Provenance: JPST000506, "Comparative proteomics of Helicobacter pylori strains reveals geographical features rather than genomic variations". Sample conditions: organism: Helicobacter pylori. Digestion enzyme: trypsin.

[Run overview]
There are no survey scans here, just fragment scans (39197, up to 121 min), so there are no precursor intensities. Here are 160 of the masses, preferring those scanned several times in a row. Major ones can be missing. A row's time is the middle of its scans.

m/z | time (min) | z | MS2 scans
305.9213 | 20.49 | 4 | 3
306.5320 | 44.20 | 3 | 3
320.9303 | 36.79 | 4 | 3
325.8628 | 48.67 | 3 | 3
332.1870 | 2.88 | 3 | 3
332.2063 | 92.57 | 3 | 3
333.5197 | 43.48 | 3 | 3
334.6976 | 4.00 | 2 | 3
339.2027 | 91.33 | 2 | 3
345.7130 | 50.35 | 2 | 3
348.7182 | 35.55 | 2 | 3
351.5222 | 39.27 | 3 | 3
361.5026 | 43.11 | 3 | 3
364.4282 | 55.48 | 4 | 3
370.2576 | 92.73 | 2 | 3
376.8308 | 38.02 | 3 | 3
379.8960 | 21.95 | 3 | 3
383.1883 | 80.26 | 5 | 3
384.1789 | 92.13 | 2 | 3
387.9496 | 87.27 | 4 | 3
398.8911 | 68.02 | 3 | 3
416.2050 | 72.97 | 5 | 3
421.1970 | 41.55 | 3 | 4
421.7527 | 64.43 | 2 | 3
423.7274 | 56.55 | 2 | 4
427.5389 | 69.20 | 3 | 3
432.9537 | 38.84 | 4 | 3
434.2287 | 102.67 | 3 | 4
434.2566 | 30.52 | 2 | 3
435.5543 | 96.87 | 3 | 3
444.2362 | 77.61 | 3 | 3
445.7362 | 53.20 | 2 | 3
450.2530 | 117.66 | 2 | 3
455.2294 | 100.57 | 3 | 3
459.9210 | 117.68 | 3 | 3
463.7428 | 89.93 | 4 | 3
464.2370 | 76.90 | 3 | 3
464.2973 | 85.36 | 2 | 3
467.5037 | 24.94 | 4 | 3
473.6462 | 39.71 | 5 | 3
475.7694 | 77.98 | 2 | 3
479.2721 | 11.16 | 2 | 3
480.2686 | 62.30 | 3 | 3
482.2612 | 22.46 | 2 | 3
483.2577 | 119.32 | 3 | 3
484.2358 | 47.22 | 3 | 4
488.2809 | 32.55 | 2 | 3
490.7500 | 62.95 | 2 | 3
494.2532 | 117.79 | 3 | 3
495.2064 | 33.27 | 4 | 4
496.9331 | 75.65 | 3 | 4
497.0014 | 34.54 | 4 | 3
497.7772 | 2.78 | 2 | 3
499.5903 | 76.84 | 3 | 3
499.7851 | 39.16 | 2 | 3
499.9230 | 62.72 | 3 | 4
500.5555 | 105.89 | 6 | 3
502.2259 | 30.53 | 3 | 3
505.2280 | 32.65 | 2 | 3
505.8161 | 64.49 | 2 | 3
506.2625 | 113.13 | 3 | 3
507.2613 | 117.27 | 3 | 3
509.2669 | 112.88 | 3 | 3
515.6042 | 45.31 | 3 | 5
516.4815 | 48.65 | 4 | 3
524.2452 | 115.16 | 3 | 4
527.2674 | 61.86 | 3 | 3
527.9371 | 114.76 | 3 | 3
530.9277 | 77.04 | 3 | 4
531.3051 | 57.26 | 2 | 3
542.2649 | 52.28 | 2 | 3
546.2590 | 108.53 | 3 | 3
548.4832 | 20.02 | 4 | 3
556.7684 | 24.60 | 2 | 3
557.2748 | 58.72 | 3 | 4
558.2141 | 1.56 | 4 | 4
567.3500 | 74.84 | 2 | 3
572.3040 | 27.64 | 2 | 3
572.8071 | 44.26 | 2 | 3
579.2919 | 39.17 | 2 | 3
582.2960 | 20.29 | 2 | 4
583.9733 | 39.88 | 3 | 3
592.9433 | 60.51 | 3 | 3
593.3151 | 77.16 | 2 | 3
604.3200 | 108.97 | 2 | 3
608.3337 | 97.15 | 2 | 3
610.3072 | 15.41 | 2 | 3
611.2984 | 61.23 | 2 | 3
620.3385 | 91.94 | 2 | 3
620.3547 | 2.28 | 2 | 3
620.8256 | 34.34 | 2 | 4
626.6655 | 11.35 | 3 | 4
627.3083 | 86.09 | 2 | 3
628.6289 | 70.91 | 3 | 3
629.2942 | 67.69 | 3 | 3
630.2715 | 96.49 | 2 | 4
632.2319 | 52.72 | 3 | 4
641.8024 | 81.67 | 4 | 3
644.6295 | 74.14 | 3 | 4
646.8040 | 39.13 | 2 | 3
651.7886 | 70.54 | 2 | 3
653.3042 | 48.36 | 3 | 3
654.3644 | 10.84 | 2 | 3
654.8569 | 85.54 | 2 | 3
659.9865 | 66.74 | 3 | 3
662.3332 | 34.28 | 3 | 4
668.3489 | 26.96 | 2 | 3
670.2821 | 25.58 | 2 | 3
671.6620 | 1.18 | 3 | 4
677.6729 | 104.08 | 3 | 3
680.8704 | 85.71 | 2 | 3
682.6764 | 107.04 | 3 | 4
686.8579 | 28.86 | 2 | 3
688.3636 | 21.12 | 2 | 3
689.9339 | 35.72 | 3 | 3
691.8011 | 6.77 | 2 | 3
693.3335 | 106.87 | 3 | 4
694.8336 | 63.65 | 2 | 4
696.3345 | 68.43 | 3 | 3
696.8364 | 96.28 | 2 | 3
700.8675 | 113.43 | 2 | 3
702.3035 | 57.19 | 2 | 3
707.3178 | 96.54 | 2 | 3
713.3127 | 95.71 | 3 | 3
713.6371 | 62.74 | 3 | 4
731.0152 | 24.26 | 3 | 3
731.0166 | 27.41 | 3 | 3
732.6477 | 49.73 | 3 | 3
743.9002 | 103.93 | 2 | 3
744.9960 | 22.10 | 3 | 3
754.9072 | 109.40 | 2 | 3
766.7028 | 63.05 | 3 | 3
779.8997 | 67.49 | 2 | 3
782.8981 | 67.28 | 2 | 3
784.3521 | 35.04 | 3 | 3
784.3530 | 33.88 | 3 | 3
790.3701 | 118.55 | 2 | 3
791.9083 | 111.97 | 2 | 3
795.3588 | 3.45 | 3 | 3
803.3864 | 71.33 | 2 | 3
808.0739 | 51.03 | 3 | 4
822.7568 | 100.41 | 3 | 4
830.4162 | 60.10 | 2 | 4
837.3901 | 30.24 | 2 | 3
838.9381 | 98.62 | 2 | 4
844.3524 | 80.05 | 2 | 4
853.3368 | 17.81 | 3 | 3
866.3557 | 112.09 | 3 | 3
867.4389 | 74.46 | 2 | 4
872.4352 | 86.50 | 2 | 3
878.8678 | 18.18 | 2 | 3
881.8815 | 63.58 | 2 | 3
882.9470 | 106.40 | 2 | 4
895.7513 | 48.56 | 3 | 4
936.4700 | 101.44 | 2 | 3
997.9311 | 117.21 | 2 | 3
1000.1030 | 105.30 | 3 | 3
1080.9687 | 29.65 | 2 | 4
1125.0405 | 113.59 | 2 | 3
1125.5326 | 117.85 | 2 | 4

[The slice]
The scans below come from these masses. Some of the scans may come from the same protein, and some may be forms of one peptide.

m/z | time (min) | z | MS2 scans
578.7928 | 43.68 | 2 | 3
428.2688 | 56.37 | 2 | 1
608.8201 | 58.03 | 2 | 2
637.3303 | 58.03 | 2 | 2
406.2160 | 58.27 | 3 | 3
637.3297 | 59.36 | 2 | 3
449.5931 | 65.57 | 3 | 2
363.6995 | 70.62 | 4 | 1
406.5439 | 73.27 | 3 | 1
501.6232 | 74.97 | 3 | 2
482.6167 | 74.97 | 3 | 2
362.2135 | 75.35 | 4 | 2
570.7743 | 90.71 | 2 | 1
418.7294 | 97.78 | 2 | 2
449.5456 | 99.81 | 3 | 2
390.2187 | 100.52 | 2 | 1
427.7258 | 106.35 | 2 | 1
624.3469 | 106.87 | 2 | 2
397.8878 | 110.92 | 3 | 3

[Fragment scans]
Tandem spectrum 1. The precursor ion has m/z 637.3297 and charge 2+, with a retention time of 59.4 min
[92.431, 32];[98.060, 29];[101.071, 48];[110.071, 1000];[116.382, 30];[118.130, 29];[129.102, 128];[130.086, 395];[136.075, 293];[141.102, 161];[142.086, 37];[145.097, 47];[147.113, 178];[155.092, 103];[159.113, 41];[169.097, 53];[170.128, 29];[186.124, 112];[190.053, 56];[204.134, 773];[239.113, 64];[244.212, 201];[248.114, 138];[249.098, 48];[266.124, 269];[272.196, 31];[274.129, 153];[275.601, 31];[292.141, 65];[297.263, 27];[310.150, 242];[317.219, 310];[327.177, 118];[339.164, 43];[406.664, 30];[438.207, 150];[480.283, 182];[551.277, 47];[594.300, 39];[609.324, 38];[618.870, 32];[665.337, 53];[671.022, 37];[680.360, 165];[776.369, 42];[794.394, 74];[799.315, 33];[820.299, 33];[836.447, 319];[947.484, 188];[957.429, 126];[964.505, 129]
ID: unassigned

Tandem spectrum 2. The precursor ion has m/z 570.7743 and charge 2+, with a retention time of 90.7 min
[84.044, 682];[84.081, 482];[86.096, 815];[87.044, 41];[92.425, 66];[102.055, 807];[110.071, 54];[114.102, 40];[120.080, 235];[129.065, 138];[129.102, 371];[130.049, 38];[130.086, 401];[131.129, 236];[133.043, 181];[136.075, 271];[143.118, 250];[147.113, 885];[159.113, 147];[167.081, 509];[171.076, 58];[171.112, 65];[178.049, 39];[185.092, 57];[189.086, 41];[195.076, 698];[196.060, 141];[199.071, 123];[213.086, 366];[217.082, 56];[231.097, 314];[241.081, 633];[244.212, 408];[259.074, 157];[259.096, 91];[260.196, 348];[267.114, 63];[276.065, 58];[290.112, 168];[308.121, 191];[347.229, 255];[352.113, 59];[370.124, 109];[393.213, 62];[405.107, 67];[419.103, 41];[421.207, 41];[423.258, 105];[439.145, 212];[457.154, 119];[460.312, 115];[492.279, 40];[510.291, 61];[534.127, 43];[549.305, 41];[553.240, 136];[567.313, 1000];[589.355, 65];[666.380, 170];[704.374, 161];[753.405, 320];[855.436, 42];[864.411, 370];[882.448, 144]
ID: EEESVGSYIK
Match confidence: confident
Other candidates: none
Fragment assignments: {"84.044": "immonium E-18", "84.081": "immonium K-17", "86.096": "immonium L/I", "102.055": "a1", "129.102": "y1-18", "130.086": "y1-17", "136.075": "immonium Y", "147.113": "y1", "189.086": "int ES-28", "199.071": "int ES-18", "217.082": "int ES", "231.097": "a2", "241.081": "b2-18", "260.196": "y2", "290.112": "int GSY-18", "308.121": "int GSY", "370.124": "b3-18", "421.207": "int GSYI", "423.258": "y3", "457.154": "b4-18", "492.279": "y4-18", "510.291": "y4", "549.305": "y5-18", "567.313": "y5", "666.380": "y6", "753.405": "y7", "882.448": "y8"}

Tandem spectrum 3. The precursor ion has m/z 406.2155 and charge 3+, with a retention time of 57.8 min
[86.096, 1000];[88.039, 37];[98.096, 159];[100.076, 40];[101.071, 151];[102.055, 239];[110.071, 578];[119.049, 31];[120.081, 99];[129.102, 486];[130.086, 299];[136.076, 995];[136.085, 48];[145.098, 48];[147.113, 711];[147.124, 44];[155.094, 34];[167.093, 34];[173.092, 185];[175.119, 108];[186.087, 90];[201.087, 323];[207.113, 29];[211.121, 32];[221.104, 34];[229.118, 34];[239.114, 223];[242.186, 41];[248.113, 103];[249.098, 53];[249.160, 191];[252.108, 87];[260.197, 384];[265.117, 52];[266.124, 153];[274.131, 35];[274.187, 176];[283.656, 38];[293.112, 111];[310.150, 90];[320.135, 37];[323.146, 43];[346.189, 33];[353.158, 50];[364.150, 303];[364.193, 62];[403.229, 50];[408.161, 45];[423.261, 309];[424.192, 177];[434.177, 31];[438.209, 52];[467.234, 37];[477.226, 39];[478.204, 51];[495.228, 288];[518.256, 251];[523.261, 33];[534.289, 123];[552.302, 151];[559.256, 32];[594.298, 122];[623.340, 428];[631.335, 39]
ID: ATHQGVAEYLK
Match confidence: confident
Other candidates: none
Fragment assignments: {"86.096": "immonium L/I", "101.071": "immonium Q", "102.055": "immonium E", "110.071": "immonium H", "129.102": "y1-18", "130.086": "y1-17", "136.076": "immonium Y", "145.098": "a2", "147.113": "y1", "173.092": "b2", "186.087": "int QG", "201.087": "int AE", "239.114": "b5-18^2", "242.186": "y2-18", "260.197": "y2", "265.117": "int EY-28", "266.124": "int HQ", "293.112": "int EY", "310.150": "b3", "323.146": "int HQG", "364.150": "int AEY", "423.261": "y3", "424.192": "int THQG", "438.209": "b4", "467.234": "a5", "478.204": "b5-17", "495.228": "b5", "534.289": "y4-18", "552.302": "y4", "594.298": "b6", "623.340": "y5"}

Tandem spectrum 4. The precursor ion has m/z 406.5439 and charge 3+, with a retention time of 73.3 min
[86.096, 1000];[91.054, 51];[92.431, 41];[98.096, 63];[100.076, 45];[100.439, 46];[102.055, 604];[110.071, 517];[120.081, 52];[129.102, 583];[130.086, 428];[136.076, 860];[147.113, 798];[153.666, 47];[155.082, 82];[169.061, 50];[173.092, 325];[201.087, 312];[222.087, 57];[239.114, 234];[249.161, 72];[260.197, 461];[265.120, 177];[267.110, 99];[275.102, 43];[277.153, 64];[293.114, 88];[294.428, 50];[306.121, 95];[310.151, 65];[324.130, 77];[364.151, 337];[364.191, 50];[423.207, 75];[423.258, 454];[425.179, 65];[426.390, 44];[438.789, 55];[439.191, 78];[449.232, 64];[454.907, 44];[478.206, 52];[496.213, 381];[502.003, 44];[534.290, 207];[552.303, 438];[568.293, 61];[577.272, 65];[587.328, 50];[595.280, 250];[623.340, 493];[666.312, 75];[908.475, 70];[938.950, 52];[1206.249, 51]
Against scan 3, this peptide measures about 0.99 Da heavier. The peaks in common include scan 3's b2, b3, y1, y2, y3, y4 and y5. Moved by the same mass: scan 3's b4 to 439.191, b5 to 496.213, b6 to 595.280.
ID: ATHQ[Deamidated]GVAEYLK
Match confidence: confident
Other candidates: none
Fragment assignments: {"86.096": "immonium L/I", "102.055": "immonium E", "110.071": "immonium H", "129.102": "y1-18", "130.086": "y1-17", "136.076": "immonium Y", "147.113": "y1", "155.082": "b2-18", "173.092": "b2", "201.087": "int AE", "239.114": "int TH", "249.161": "int YL-28", "260.197": "y2", "265.120": "int EY-28", "267.110": "int HQ[Deamidated]", "275.102": "int EY-18", "277.153": "int YL", "293.114": "int EY", "310.151": "b3", "324.130": "int HQ[Deamidated]G", "364.151": "int AEY", "423.258": "y3", "425.179": "int THQ[Deamidated]G", "439.191": "b4", "478.206": "b5-18", "496.213": "b5", "534.290": "y4-18", "552.303": "y4", "577.272": "b6-18", "595.280": "b6", "623.340": "y5", "666.312": "b7", "908.475": "y8"}

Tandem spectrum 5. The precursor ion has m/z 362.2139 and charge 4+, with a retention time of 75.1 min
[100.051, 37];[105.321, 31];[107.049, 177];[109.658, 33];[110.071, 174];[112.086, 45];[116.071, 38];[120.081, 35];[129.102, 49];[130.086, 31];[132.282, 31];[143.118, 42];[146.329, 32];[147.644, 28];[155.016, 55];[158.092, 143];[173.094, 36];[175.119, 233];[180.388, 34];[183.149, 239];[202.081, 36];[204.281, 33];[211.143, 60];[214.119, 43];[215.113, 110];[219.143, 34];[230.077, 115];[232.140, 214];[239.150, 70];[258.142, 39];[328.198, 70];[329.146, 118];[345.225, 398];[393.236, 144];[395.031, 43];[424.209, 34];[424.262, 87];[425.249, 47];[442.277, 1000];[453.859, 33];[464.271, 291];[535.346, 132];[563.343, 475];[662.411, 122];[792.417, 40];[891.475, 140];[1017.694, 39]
ID: VRHAVVNDLPLGR
Match confidence: confident
Other candidates: none
Fragment assignments: {"110.071": "immonium H", "112.086": "immonium R-17", "120.081": "b2-17^2", "158.092": "y1-17", "175.119": "y1", "183.149": "int LP-28", "202.081": "int ND-28", "211.143": "int LP", "214.119": "int VN", "215.113": "y2-17", "230.077": "int ND", "232.140": "y2", "239.150": "b2-17", "328.198": "y3-17", "329.146": "int VND", "345.225": "y3", "393.236": "b3", "425.249": "y4-17", "442.277": "y4", "464.271": "b4", "535.346": "a5", "563.343": "b5", "662.411": "b6", "891.475": "b8"}

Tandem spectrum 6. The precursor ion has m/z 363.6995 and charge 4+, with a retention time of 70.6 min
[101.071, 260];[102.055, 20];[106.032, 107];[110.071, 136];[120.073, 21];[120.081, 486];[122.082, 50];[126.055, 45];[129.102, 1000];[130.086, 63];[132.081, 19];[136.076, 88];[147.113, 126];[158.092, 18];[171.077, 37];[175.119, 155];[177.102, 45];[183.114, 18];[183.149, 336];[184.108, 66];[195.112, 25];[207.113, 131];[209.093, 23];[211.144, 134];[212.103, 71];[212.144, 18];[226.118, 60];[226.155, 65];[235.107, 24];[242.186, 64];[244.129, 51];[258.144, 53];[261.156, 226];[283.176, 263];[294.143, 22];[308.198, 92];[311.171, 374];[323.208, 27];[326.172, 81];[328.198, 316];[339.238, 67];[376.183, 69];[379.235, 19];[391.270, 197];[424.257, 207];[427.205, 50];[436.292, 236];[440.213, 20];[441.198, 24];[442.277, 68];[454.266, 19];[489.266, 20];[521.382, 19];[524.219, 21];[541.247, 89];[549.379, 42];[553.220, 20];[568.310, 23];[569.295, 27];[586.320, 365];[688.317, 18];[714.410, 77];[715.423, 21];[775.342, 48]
ID: KPPLIQSFNDHR
Match confidence: confident
Other candidates: none
Fragment assignments: {"101.071": "immonium Q", "110.071": "immonium H", "120.081": "immonium F", "158.092": "y1-17", "175.119": "y1", "226.155": "b2", "323.208": "b3", "427.205": "y3", "436.292": "b4", "521.382": "a5", "524.219": "y4-17", "541.247": "y4", "549.379": "b5", "688.317": "y5", "775.342": "y6"}

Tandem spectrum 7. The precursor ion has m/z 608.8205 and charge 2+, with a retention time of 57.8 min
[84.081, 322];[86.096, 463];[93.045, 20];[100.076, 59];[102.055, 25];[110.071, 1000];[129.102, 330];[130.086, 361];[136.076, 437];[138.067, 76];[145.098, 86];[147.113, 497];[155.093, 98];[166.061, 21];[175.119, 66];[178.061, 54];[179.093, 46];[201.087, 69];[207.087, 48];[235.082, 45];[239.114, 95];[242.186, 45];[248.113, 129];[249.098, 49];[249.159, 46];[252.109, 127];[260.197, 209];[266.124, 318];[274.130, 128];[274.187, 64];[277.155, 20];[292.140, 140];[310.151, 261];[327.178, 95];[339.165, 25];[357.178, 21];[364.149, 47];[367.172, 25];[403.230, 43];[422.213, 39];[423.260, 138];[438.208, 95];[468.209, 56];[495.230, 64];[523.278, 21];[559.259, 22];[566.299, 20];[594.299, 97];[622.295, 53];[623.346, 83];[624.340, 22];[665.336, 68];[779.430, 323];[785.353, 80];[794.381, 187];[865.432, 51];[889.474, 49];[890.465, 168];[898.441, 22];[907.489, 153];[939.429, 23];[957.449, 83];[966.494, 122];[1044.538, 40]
Same neutral mass as scan 3, in a different charge state and at about the same time. Recurring here: scan 3's b3, b4, b5, b6, y1, y2 and y3.
ID: ATHQGVAEYLK
Match confidence: confident
Other candidates: none
Fragment assignments: {"84.081": "immonium K-17", "86.096": "immonium L/I", "102.055": "immonium E", "110.071": "immonium H", "129.102": "y1-18", "130.086": "y1-17", "136.076": "immonium Y", "145.098": "a2", "147.113": "y1", "201.087": "int AE", "239.114": "b5-18^2", "242.186": "y2-18", "249.159": "int YL-28", "260.197": "y2", "266.124": "int HQ", "277.155": "int YL", "292.140": "b3-18", "310.151": "b3", "357.178": "int GVAE", "364.149": "int AEY", "367.172": "int THQ", "422.213": "int HQGV", "423.260": "y3", "438.208": "b4", "495.230": "b5", "594.299": "b6", "665.336": "b7", "779.430": "y7", "794.381": "b8", "889.474": "y8-18", "890.465": "y8-17", "907.489": "y8", "939.429": "b9-18", "957.449": "b9", "1044.538": "y9"}

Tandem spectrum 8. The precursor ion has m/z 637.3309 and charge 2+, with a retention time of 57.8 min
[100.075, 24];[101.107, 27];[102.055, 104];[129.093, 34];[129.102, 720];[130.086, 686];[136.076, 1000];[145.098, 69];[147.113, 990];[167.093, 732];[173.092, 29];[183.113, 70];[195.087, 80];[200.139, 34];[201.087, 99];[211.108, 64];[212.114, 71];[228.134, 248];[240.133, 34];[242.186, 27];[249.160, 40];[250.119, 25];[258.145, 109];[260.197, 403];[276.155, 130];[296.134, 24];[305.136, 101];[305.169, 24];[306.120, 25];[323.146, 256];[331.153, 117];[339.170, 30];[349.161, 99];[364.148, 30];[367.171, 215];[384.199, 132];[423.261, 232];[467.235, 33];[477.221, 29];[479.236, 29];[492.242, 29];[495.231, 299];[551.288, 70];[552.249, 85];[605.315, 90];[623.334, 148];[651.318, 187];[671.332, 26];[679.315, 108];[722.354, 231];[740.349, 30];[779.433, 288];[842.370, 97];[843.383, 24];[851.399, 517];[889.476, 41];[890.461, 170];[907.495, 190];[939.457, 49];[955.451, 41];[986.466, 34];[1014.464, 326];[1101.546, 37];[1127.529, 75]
Against scan 7, this peptide measures about 57.02 Da heavier. Recurring here: that scan's y1, y2, y3, y7 and y8. Shifted by that mass: scan 7's b3 to 367.171, b4 to 495.231, b5 to 552.249, b6 to 651.318, b7 to 722.354.
ID: ATH[Carbamidomethyl]QGVAEYLK
Match confidence: probable
Other candidates: none
Fragment assignments: {"101.107": "immonium K", "102.055": "immonium E", "129.102": "y1-18", "130.086": "y1-17", "136.076": "immonium Y", "145.098": "a2", "147.113": "y1", "173.092": "b2", "201.087": "int AE", "228.134": "int GVA", "242.186": "y2-18", "260.197": "y2", "296.134": "int TH[Carbamidomethyl]", "323.146": "int H[Carbamidomethyl]Q", "349.161": "b3-18", "364.148": "int AEY", "367.171": "b3", "423.261": "y3", "467.235": "a4", "477.221": "b4-18", "479.236": "int H[Carbamidomethyl]QGV", "495.231": "b4", "551.288": "y9^2", "552.249": "b5", "623.334": "y5", "651.318": "b6", "722.354": "b7", "779.433": "y7", "851.399": "b8", "889.476": "y8-18", "890.461": "y8-17", "907.495": "y8", "986.466": "a9", "1014.464": "b9", "1127.529": "b10"}

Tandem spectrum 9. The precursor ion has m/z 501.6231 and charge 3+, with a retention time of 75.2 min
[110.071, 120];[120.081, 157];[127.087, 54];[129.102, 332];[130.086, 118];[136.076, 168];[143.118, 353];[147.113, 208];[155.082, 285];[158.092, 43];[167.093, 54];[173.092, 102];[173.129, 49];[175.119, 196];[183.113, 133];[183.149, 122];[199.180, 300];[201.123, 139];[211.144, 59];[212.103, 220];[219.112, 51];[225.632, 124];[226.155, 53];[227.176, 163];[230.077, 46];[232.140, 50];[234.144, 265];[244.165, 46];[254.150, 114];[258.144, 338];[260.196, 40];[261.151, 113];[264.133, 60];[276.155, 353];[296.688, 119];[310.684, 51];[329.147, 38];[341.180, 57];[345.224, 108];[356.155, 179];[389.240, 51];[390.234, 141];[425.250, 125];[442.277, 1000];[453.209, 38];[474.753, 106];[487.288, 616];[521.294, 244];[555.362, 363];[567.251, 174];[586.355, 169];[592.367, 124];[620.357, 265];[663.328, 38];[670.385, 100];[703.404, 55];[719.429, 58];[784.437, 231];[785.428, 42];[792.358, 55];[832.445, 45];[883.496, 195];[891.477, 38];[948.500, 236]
ID: [Carbamidomethyl]-VRHAVVNDLPLGR
Match confidence: possible
Other candidates: VRH[Carbamidomethyl]AVVNDLPLGR (unlikely)
The doubt is over which residue is modified.
Fragment assignments, taking the likeliest candidate: {"110.071": "immonium H", "129.102": "a1", "158.092": "y1-17", "175.119": "y1", "183.149": "int LP-28", "211.144": "int LP", "225.632": "b3^2", "230.077": "int ND", "232.140": "y2", "261.151": "b4^2", "310.684": "b5^2", "329.147": "int VND", "345.224": "y3", "425.250": "y4-17", "442.277": "y4", "474.753": "b8^2", "521.294": "b4", "555.362": "y5", "592.367": "a5", "620.357": "b5", "670.385": "y6", "719.429": "b6", "784.437": "y7", "883.496": "y8", "948.500": "b8"}

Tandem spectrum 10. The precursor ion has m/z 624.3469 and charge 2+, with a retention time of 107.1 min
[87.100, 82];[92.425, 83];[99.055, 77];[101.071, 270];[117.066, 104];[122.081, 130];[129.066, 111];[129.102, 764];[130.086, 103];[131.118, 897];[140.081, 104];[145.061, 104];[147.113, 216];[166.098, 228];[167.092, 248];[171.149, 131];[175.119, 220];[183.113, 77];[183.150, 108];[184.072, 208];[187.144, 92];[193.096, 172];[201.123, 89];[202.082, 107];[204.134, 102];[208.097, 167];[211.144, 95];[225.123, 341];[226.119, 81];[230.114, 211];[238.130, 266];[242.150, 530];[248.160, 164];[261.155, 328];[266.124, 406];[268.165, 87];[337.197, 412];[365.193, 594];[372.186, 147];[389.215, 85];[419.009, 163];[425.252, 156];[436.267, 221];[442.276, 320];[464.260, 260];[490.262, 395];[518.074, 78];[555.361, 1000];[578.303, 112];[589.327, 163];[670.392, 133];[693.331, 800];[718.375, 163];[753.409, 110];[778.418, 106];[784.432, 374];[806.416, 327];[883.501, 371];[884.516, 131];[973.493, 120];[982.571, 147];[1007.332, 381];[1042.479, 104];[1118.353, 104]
ID: [Carbamidomethyl]-HAVVNDLPLGR
Match confidence: possible
Other candidates: H[Carbamidomethyl]AVVNDLPLGR (unlikely)
The doubt is over which residue is modified.
Fragment assignments, taking the likeliest candidate: {"167.092": "a1", "175.119": "y1", "183.150": "int LP-28", "211.144": "int LP", "238.130": "a2", "266.124": "b2", "268.165": "int PLG", "337.197": "a3", "365.193": "b3", "425.252": "y4-17", "436.267": "a4", "442.276": "y4", "464.260": "b4", "555.361": "y5", "578.303": "b5", "670.392": "y6", "693.331": "b6", "778.418": "a7", "784.432": "y7", "806.416": "b7", "883.501": "y8", "982.571": "y9"}

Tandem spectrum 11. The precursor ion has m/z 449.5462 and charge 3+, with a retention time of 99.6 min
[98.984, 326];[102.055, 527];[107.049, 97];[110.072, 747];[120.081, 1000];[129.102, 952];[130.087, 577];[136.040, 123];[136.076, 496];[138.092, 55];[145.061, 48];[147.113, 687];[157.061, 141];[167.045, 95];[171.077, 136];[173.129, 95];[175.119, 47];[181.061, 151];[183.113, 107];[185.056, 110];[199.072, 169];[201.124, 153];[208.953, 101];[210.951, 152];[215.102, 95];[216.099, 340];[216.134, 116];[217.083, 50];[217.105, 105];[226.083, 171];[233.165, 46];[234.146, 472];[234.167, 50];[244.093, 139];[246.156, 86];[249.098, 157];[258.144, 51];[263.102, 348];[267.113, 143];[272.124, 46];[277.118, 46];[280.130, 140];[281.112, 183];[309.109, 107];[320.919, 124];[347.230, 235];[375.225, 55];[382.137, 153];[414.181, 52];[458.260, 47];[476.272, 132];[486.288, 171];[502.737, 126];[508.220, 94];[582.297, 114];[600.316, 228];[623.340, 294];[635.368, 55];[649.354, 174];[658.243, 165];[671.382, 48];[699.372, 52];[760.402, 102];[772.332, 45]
ID: NEVDEHFELSK
Match confidence: confident
Other candidates: none
Fragment assignments: {"102.055": "immonium E", "110.072": "immonium H", "120.081": "immonium F", "129.102": "y1-18", "130.087": "y1-17", "147.113": "y1", "173.129": "int LS-28", "183.113": "int LS-18", "201.124": "int LS", "215.102": "int VD", "216.099": "a2", "216.134": "y2-18", "226.083": "b2-18", "234.146": "y2", "244.093": "b2", "277.118": "int FE", "347.230": "y3", "382.137": "int DEH", "414.181": "int EHF", "458.260": "y4-18", "476.272": "y4", "502.737": "y8^2", "623.340": "y5", "760.402": "y6"}

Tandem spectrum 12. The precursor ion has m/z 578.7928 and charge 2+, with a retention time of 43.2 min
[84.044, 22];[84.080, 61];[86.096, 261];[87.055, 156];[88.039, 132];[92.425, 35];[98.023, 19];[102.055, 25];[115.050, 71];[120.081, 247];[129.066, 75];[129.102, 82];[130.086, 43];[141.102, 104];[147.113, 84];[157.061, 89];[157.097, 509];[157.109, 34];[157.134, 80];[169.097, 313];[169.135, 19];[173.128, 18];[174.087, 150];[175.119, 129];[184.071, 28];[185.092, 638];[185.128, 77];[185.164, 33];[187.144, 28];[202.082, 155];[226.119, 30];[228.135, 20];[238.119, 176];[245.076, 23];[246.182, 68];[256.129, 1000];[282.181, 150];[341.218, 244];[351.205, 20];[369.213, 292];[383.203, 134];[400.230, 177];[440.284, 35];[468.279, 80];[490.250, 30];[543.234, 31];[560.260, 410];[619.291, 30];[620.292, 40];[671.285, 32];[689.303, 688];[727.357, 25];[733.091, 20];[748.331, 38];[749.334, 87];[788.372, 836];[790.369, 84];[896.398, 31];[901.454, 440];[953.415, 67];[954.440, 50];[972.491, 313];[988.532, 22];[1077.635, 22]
ID: SPALVEC[Carbamidomethyl]PQR
Match confidence: confident
Other candidates: none
Fragment assignments: {"84.044": "immonium E-18", "86.096": "immonium L/I", "102.055": "immonium E", "141.102": "int PA-28", "157.097": "a2", "157.109": "y1-18", "157.134": "int AL-28", "169.097": "int PA", "175.119": "y1", "185.092": "b2", "185.128": "int AL", "226.119": "int PQ", "228.135": "a3", "238.119": "b3-18", "256.129": "b3", "282.181": "int PAL", "341.218": "a4", "351.205": "b4-18", "369.213": "b4", "383.203": "y3-17", "400.230": "y3", "440.284": "a5", "468.279": "b5", "543.234": "y4-17", "560.260": "y4", "689.303": "y5", "788.372": "y6", "901.454": "y7", "972.491": "y8"}

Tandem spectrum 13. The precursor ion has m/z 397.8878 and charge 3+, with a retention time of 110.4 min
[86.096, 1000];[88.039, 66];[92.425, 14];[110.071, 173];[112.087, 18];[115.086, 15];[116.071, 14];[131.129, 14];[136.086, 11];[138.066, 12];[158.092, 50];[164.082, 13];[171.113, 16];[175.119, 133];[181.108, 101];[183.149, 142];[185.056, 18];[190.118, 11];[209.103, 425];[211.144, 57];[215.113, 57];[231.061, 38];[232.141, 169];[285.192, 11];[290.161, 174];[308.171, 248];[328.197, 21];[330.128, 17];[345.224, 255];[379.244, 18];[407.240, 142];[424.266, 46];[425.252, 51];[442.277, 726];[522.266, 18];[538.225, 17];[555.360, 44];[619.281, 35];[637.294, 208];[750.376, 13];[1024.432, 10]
Against scan 5, this peptide measures about 254.18 Da lighter. Shared peaks include scan 5's y1, y2, y3 and y4. Moved by the same mass: scan 5's b8 to 637.294 (b6 here).
ID: HAVVN[Deamidated]DLPLGR
Match confidence: confident
Other candidates: none
Fragment assignments: {"86.096": "immonium L/I", "88.039": "immonium D", "110.071": "immonium H", "112.087": "immonium R-17", "158.092": "y1-17", "171.113": "int AV", "175.119": "y1", "181.108": "a2", "183.149": "int LP-28", "209.103": "b2", "211.144": "int LP", "215.113": "y2-17", "231.061": "int N[Deamidated]D", "232.141": "y2", "290.161": "b3-18", "308.171": "b3", "328.197": "y3-17", "330.128": "int VN[Deamidated]D", "345.224": "y3", "379.244": "a4", "407.240": "b4", "424.266": "y4-18", "425.252": "y4-17", "442.277": "y4", "522.266": "b5", "555.360": "y5", "619.281": "b6-18", "637.294": "b6", "750.376": "b7"}

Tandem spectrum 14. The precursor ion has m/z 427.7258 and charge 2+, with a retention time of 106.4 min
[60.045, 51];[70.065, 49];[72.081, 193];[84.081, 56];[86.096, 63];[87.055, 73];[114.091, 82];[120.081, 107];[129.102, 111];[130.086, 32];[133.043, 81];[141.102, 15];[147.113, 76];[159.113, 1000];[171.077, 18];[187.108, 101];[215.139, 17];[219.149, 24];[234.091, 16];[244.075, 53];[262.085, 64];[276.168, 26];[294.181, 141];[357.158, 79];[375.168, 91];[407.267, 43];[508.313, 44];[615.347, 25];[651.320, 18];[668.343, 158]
ID: SVC[Carbamidomethyl]TLFK
Match confidence: confident
Other candidates: none
Fragment assignments: {"60.045": "a1", "72.081": "immonium V", "84.081": "immonium K-17", "86.096": "immonium L/I", "120.081": "immonium F", "129.102": "y1-18", "130.086": "y1-17", "133.043": "immonium C(cam)", "147.113": "y1", "159.113": "a2", "187.108": "b2", "215.139": "int TL", "234.091": "int C[Carbamidomethyl]T-28", "244.075": "int C[Carbamidomethyl]T-18", "262.085": "int C[Carbamidomethyl]T", "276.168": "y2-18", "294.181": "y2", "357.158": "int C[Carbamidomethyl]TL-18", "375.168": "int C[Carbamidomethyl]TL", "407.267": "y3", "508.313": "y4", "651.320": "y5-17", "668.343": "y5"}

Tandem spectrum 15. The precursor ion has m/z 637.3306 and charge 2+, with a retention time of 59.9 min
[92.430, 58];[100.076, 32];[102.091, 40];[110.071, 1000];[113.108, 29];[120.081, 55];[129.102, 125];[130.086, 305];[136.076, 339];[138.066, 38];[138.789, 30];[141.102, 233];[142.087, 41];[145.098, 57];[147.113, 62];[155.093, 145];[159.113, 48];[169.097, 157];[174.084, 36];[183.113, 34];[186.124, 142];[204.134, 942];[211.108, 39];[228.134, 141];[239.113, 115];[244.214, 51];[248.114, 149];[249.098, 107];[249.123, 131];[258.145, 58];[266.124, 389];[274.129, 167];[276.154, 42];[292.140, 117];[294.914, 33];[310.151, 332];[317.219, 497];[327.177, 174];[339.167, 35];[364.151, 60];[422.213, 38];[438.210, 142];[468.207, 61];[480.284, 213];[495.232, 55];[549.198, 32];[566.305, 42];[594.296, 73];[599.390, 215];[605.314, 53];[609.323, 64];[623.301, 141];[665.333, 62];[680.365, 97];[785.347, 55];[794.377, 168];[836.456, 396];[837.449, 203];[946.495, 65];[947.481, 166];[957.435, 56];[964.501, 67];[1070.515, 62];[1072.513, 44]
ID: unknown

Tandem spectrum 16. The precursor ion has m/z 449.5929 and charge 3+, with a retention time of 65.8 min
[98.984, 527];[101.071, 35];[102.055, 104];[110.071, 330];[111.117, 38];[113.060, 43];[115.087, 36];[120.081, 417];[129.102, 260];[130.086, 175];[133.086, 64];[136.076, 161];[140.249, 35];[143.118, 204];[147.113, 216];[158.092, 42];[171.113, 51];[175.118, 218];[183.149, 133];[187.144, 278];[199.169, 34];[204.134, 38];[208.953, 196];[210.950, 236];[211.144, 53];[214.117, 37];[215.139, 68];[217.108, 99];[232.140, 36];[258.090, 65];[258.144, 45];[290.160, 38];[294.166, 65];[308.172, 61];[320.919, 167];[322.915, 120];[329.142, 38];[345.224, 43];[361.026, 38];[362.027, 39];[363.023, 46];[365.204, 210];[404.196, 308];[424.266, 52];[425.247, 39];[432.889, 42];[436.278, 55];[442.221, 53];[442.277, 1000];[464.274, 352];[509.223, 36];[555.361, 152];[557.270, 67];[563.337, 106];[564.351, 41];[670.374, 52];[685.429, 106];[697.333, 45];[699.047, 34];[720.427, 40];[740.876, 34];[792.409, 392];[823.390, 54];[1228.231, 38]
Against scan 5, the neutral mass is about 99.07 Da lighter. The peaks in common include scan 5's y1, y2, y3 and y4. Moved by the same mass: that scan's b3 to 294.166 (b2 here), b4 to 365.204 (b3 here), b5 to 464.274 (b4 here), b6 to 563.337 (b5 here), b8 to 792.409 (b7 here).
ID: RHAVVNDLPLGR
Match confidence: confident
Other candidates: none
Fragment assignments: {"110.071": "immonium H", "158.092": "y1-17", "175.118": "y1", "232.140": "y2", "294.166": "b2", "308.172": "int HAV", "345.224": "y3", "365.204": "b3", "424.266": "y4-18", "425.247": "y4-17", "436.278": "a4", "442.277": "y4", "464.274": "b4", "555.361": "y5", "563.337": "b5", "792.409": "b7"}

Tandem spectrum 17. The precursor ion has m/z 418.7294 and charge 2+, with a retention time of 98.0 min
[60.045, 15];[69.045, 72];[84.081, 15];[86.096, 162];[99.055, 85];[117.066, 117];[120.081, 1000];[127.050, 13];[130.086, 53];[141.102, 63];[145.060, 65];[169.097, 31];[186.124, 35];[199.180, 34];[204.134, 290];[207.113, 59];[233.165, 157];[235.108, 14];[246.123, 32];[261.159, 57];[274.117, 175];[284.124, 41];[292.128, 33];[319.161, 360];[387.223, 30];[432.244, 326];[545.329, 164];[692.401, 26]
ID: GSFLIDK[Carbamidomethyl]
Match confidence: possible
Other candidates: none
Fragment assignments: {"60.045": "immonium S", "86.096": "immonium L/I", "117.066": "a2", "120.081": "immonium F", "127.050": "b2-18", "145.060": "b2", "186.124": "y1-18", "204.134": "y1", "207.113": "int SF-28", "233.165": "int FL-28", "235.108": "int SF", "261.159": "int FL", "274.117": "b3-18", "292.128": "b3", "319.161": "y2", "432.244": "y3", "545.329": "y4", "692.401": "y5"}

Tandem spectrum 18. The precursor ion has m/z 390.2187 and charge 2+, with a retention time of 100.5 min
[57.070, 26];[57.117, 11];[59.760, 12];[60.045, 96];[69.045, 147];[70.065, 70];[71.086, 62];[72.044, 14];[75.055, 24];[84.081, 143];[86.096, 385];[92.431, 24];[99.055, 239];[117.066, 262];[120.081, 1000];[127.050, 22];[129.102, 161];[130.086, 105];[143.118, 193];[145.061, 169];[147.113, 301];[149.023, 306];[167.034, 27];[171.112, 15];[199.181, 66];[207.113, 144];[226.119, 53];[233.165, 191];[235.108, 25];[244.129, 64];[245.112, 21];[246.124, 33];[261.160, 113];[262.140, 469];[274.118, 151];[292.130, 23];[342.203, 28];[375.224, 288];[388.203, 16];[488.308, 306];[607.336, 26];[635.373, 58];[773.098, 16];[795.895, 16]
ID: GSFLIDK
Match confidence: confident
Other candidates: none
Fragment assignments: {"60.045": "immonium S", "84.081": "immonium K-17", "86.096": "immonium L/I", "117.066": "a2", "120.081": "immonium F", "127.050": "b2-18", "129.102": "y1-18", "130.086": "y1-17", "145.061": "b2", "147.113": "y1", "207.113": "int SF-28", "233.165": "int FL-28", "235.108": "int SF", "244.129": "y2-18", "245.112": "y2-17", "261.160": "int FL", "262.140": "y2", "274.118": "b3-18", "292.130": "b3", "342.203": "int LID", "375.224": "y3", "488.308": "y4", "635.373": "y5"}

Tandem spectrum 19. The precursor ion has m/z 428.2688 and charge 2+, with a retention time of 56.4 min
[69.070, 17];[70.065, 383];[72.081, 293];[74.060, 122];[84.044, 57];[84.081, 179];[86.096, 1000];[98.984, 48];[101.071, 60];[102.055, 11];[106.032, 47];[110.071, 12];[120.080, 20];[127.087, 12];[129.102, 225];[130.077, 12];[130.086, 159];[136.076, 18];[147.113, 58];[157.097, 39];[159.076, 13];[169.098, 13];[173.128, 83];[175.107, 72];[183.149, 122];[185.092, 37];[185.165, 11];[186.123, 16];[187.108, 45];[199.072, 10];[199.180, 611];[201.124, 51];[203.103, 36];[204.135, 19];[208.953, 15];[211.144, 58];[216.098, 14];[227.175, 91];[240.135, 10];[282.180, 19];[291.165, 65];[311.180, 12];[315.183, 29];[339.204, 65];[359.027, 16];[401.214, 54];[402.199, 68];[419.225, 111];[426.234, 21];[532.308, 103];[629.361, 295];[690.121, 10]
ID: LIPLQSGK
Match confidence: confident
Other candidates: none
Fragment assignments: {"70.065": "immonium P", "84.044": "immonium Q-17", "84.081": "immonium K-17", "86.096": "immonium L/I", "101.071": "immonium Q", "129.102": "y1-18", "130.086": "y1-17", "147.113": "y1", "183.149": "int IP-28", "186.123": "y2-18", "187.108": "y2-17", "199.180": "a2", "204.135": "y2", "211.144": "int IP", "216.098": "int QS", "227.175": "b2", "291.165": "y3", "315.183": "y6^2", "339.204": "int PLQ", "401.214": "y4-18", "402.199": "y4-17", "419.225": "y4", "426.234": "int PLQS", "532.308": "y5", "629.361": "y6"}

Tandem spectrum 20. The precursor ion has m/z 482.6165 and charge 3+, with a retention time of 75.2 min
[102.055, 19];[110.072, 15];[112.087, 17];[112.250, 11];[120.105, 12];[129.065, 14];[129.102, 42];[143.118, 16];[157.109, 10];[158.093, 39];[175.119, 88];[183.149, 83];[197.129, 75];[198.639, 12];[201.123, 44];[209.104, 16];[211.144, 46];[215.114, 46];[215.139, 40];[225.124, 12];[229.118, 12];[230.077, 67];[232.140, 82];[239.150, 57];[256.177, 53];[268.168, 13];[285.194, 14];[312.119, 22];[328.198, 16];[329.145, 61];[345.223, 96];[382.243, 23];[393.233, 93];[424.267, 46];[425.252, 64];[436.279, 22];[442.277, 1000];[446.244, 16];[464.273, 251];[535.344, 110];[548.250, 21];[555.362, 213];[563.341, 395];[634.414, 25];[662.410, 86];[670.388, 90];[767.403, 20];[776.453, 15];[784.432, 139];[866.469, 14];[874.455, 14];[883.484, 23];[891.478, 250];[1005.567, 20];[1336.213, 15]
Same neutral mass as scan 5, at another charge and at about the same time. Recurring here: that scan's b4, b5, b6, b8, y1, y2, y3 and y4.
ID: VRHAVVNDLPLGR
Match confidence: confident
Other candidates: none
Fragment assignments: {"110.072": "immonium H", "112.087": "immonium R-17", "157.109": "y1-18", "158.093": "y1-17", "175.119": "y1", "183.149": "int LP-28", "201.123": "int DL-28", "209.104": "int HA", "211.144": "int LP", "215.114": "y2-17", "229.118": "int DL", "230.077": "int ND", "232.140": "y2", "239.150": "b2-17", "256.177": "b2", "268.168": "int PLG", "328.198": "y3-17", "329.145": "int VND", "345.223": "y3", "393.233": "b3", "424.267": "y4-18", "425.252": "y4-17", "436.279": "a4", "442.277": "y4", "446.244": "b8^2", "464.273": "b4", "535.344": "a5", "555.362": "y5", "563.341": "b5", "634.414": "a6", "662.410": "b6", "670.388": "y6", "767.403": "y7-17", "776.453": "b7", "784.432": "y7", "866.469": "y8-17", "874.455": "b8-17", "891.478": "b8"}

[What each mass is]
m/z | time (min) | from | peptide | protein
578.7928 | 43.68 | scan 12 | SPALVEC[Carbamidomethyl]PQR | rpsL
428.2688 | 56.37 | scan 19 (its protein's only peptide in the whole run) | LIPLQSGK | Sodium:calcium antiporter (A0ABD4B3S0) (rests on one peptide)
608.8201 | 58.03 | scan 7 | ATHQGVAEYLK | 26 kDa antigen (Q93SI8)
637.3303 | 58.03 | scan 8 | ATH[Carbamidomethyl]QGVAEYLK | 26 kDa antigen (Q93SI8)
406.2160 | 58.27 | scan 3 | ATHQGVAEYLK | 26 kDa antigen (Q93SI8)
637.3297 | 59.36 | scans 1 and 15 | unassigned | -
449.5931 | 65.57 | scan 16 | RHAVVNDLPLGR | 26 kDa antigen (Q93SI8)
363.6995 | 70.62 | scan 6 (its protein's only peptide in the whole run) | KPPLIQSFNDHR | S1 RNA-binding domain-containing protein (A0AAE7P4V0) (rests on one peptide)
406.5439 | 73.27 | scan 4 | ATHQ[Deamidated]GVAEYLK | 26 kDa antigen (Q93SI8)
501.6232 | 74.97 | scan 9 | [Carbamidomethyl]-VRHAVVNDLPLGR (only a guess) | 26 kDa antigen (Q93SI8), if the peptide is right
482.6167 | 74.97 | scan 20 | VRHAVVNDLPLGR | 26 kDa antigen (Q93SI8)
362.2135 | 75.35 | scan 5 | VRHAVVNDLPLGR | 26 kDa antigen (Q93SI8)
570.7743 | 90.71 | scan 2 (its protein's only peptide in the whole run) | EEESVGSYIK | CopG family transcriptional regulator (A0ABD7CBZ3) (rests on one peptide)
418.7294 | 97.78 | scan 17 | GSFLIDK[Carbamidomethyl] (uncertain) | 26 kDa antigen (Q93SI8), if the peptide is right
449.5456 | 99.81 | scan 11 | NEVDEHFELSK | 26 kDa antigen (Q93SI8)
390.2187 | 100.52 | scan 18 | GSFLIDK | 26 kDa antigen (Q93SI8)
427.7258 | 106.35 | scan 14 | SVC[Carbamidomethyl]TLFK | DUF1523 domain-containing protein (A0A2T6VYL2)
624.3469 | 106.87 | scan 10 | [Carbamidomethyl]-HAVVNDLPLGR (only a guess) | 26 kDa antigen (Q93SI8), if the peptide is right
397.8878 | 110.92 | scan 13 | HAVVN[Deamidated]DLPLGR | 26 kDa antigen (Q93SI8)

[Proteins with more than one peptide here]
- Scans 3, 4, 5, 7, 8, 11, 13, 16, 18 and 20: 6 peptides of 26 kDa antigen (F7218_02555, Q93SI8). These scans cover residues 19-29, 125-131, 135-147 and 182-192 of its 198 residues. Scans 9, 10 and 17 may belong here too.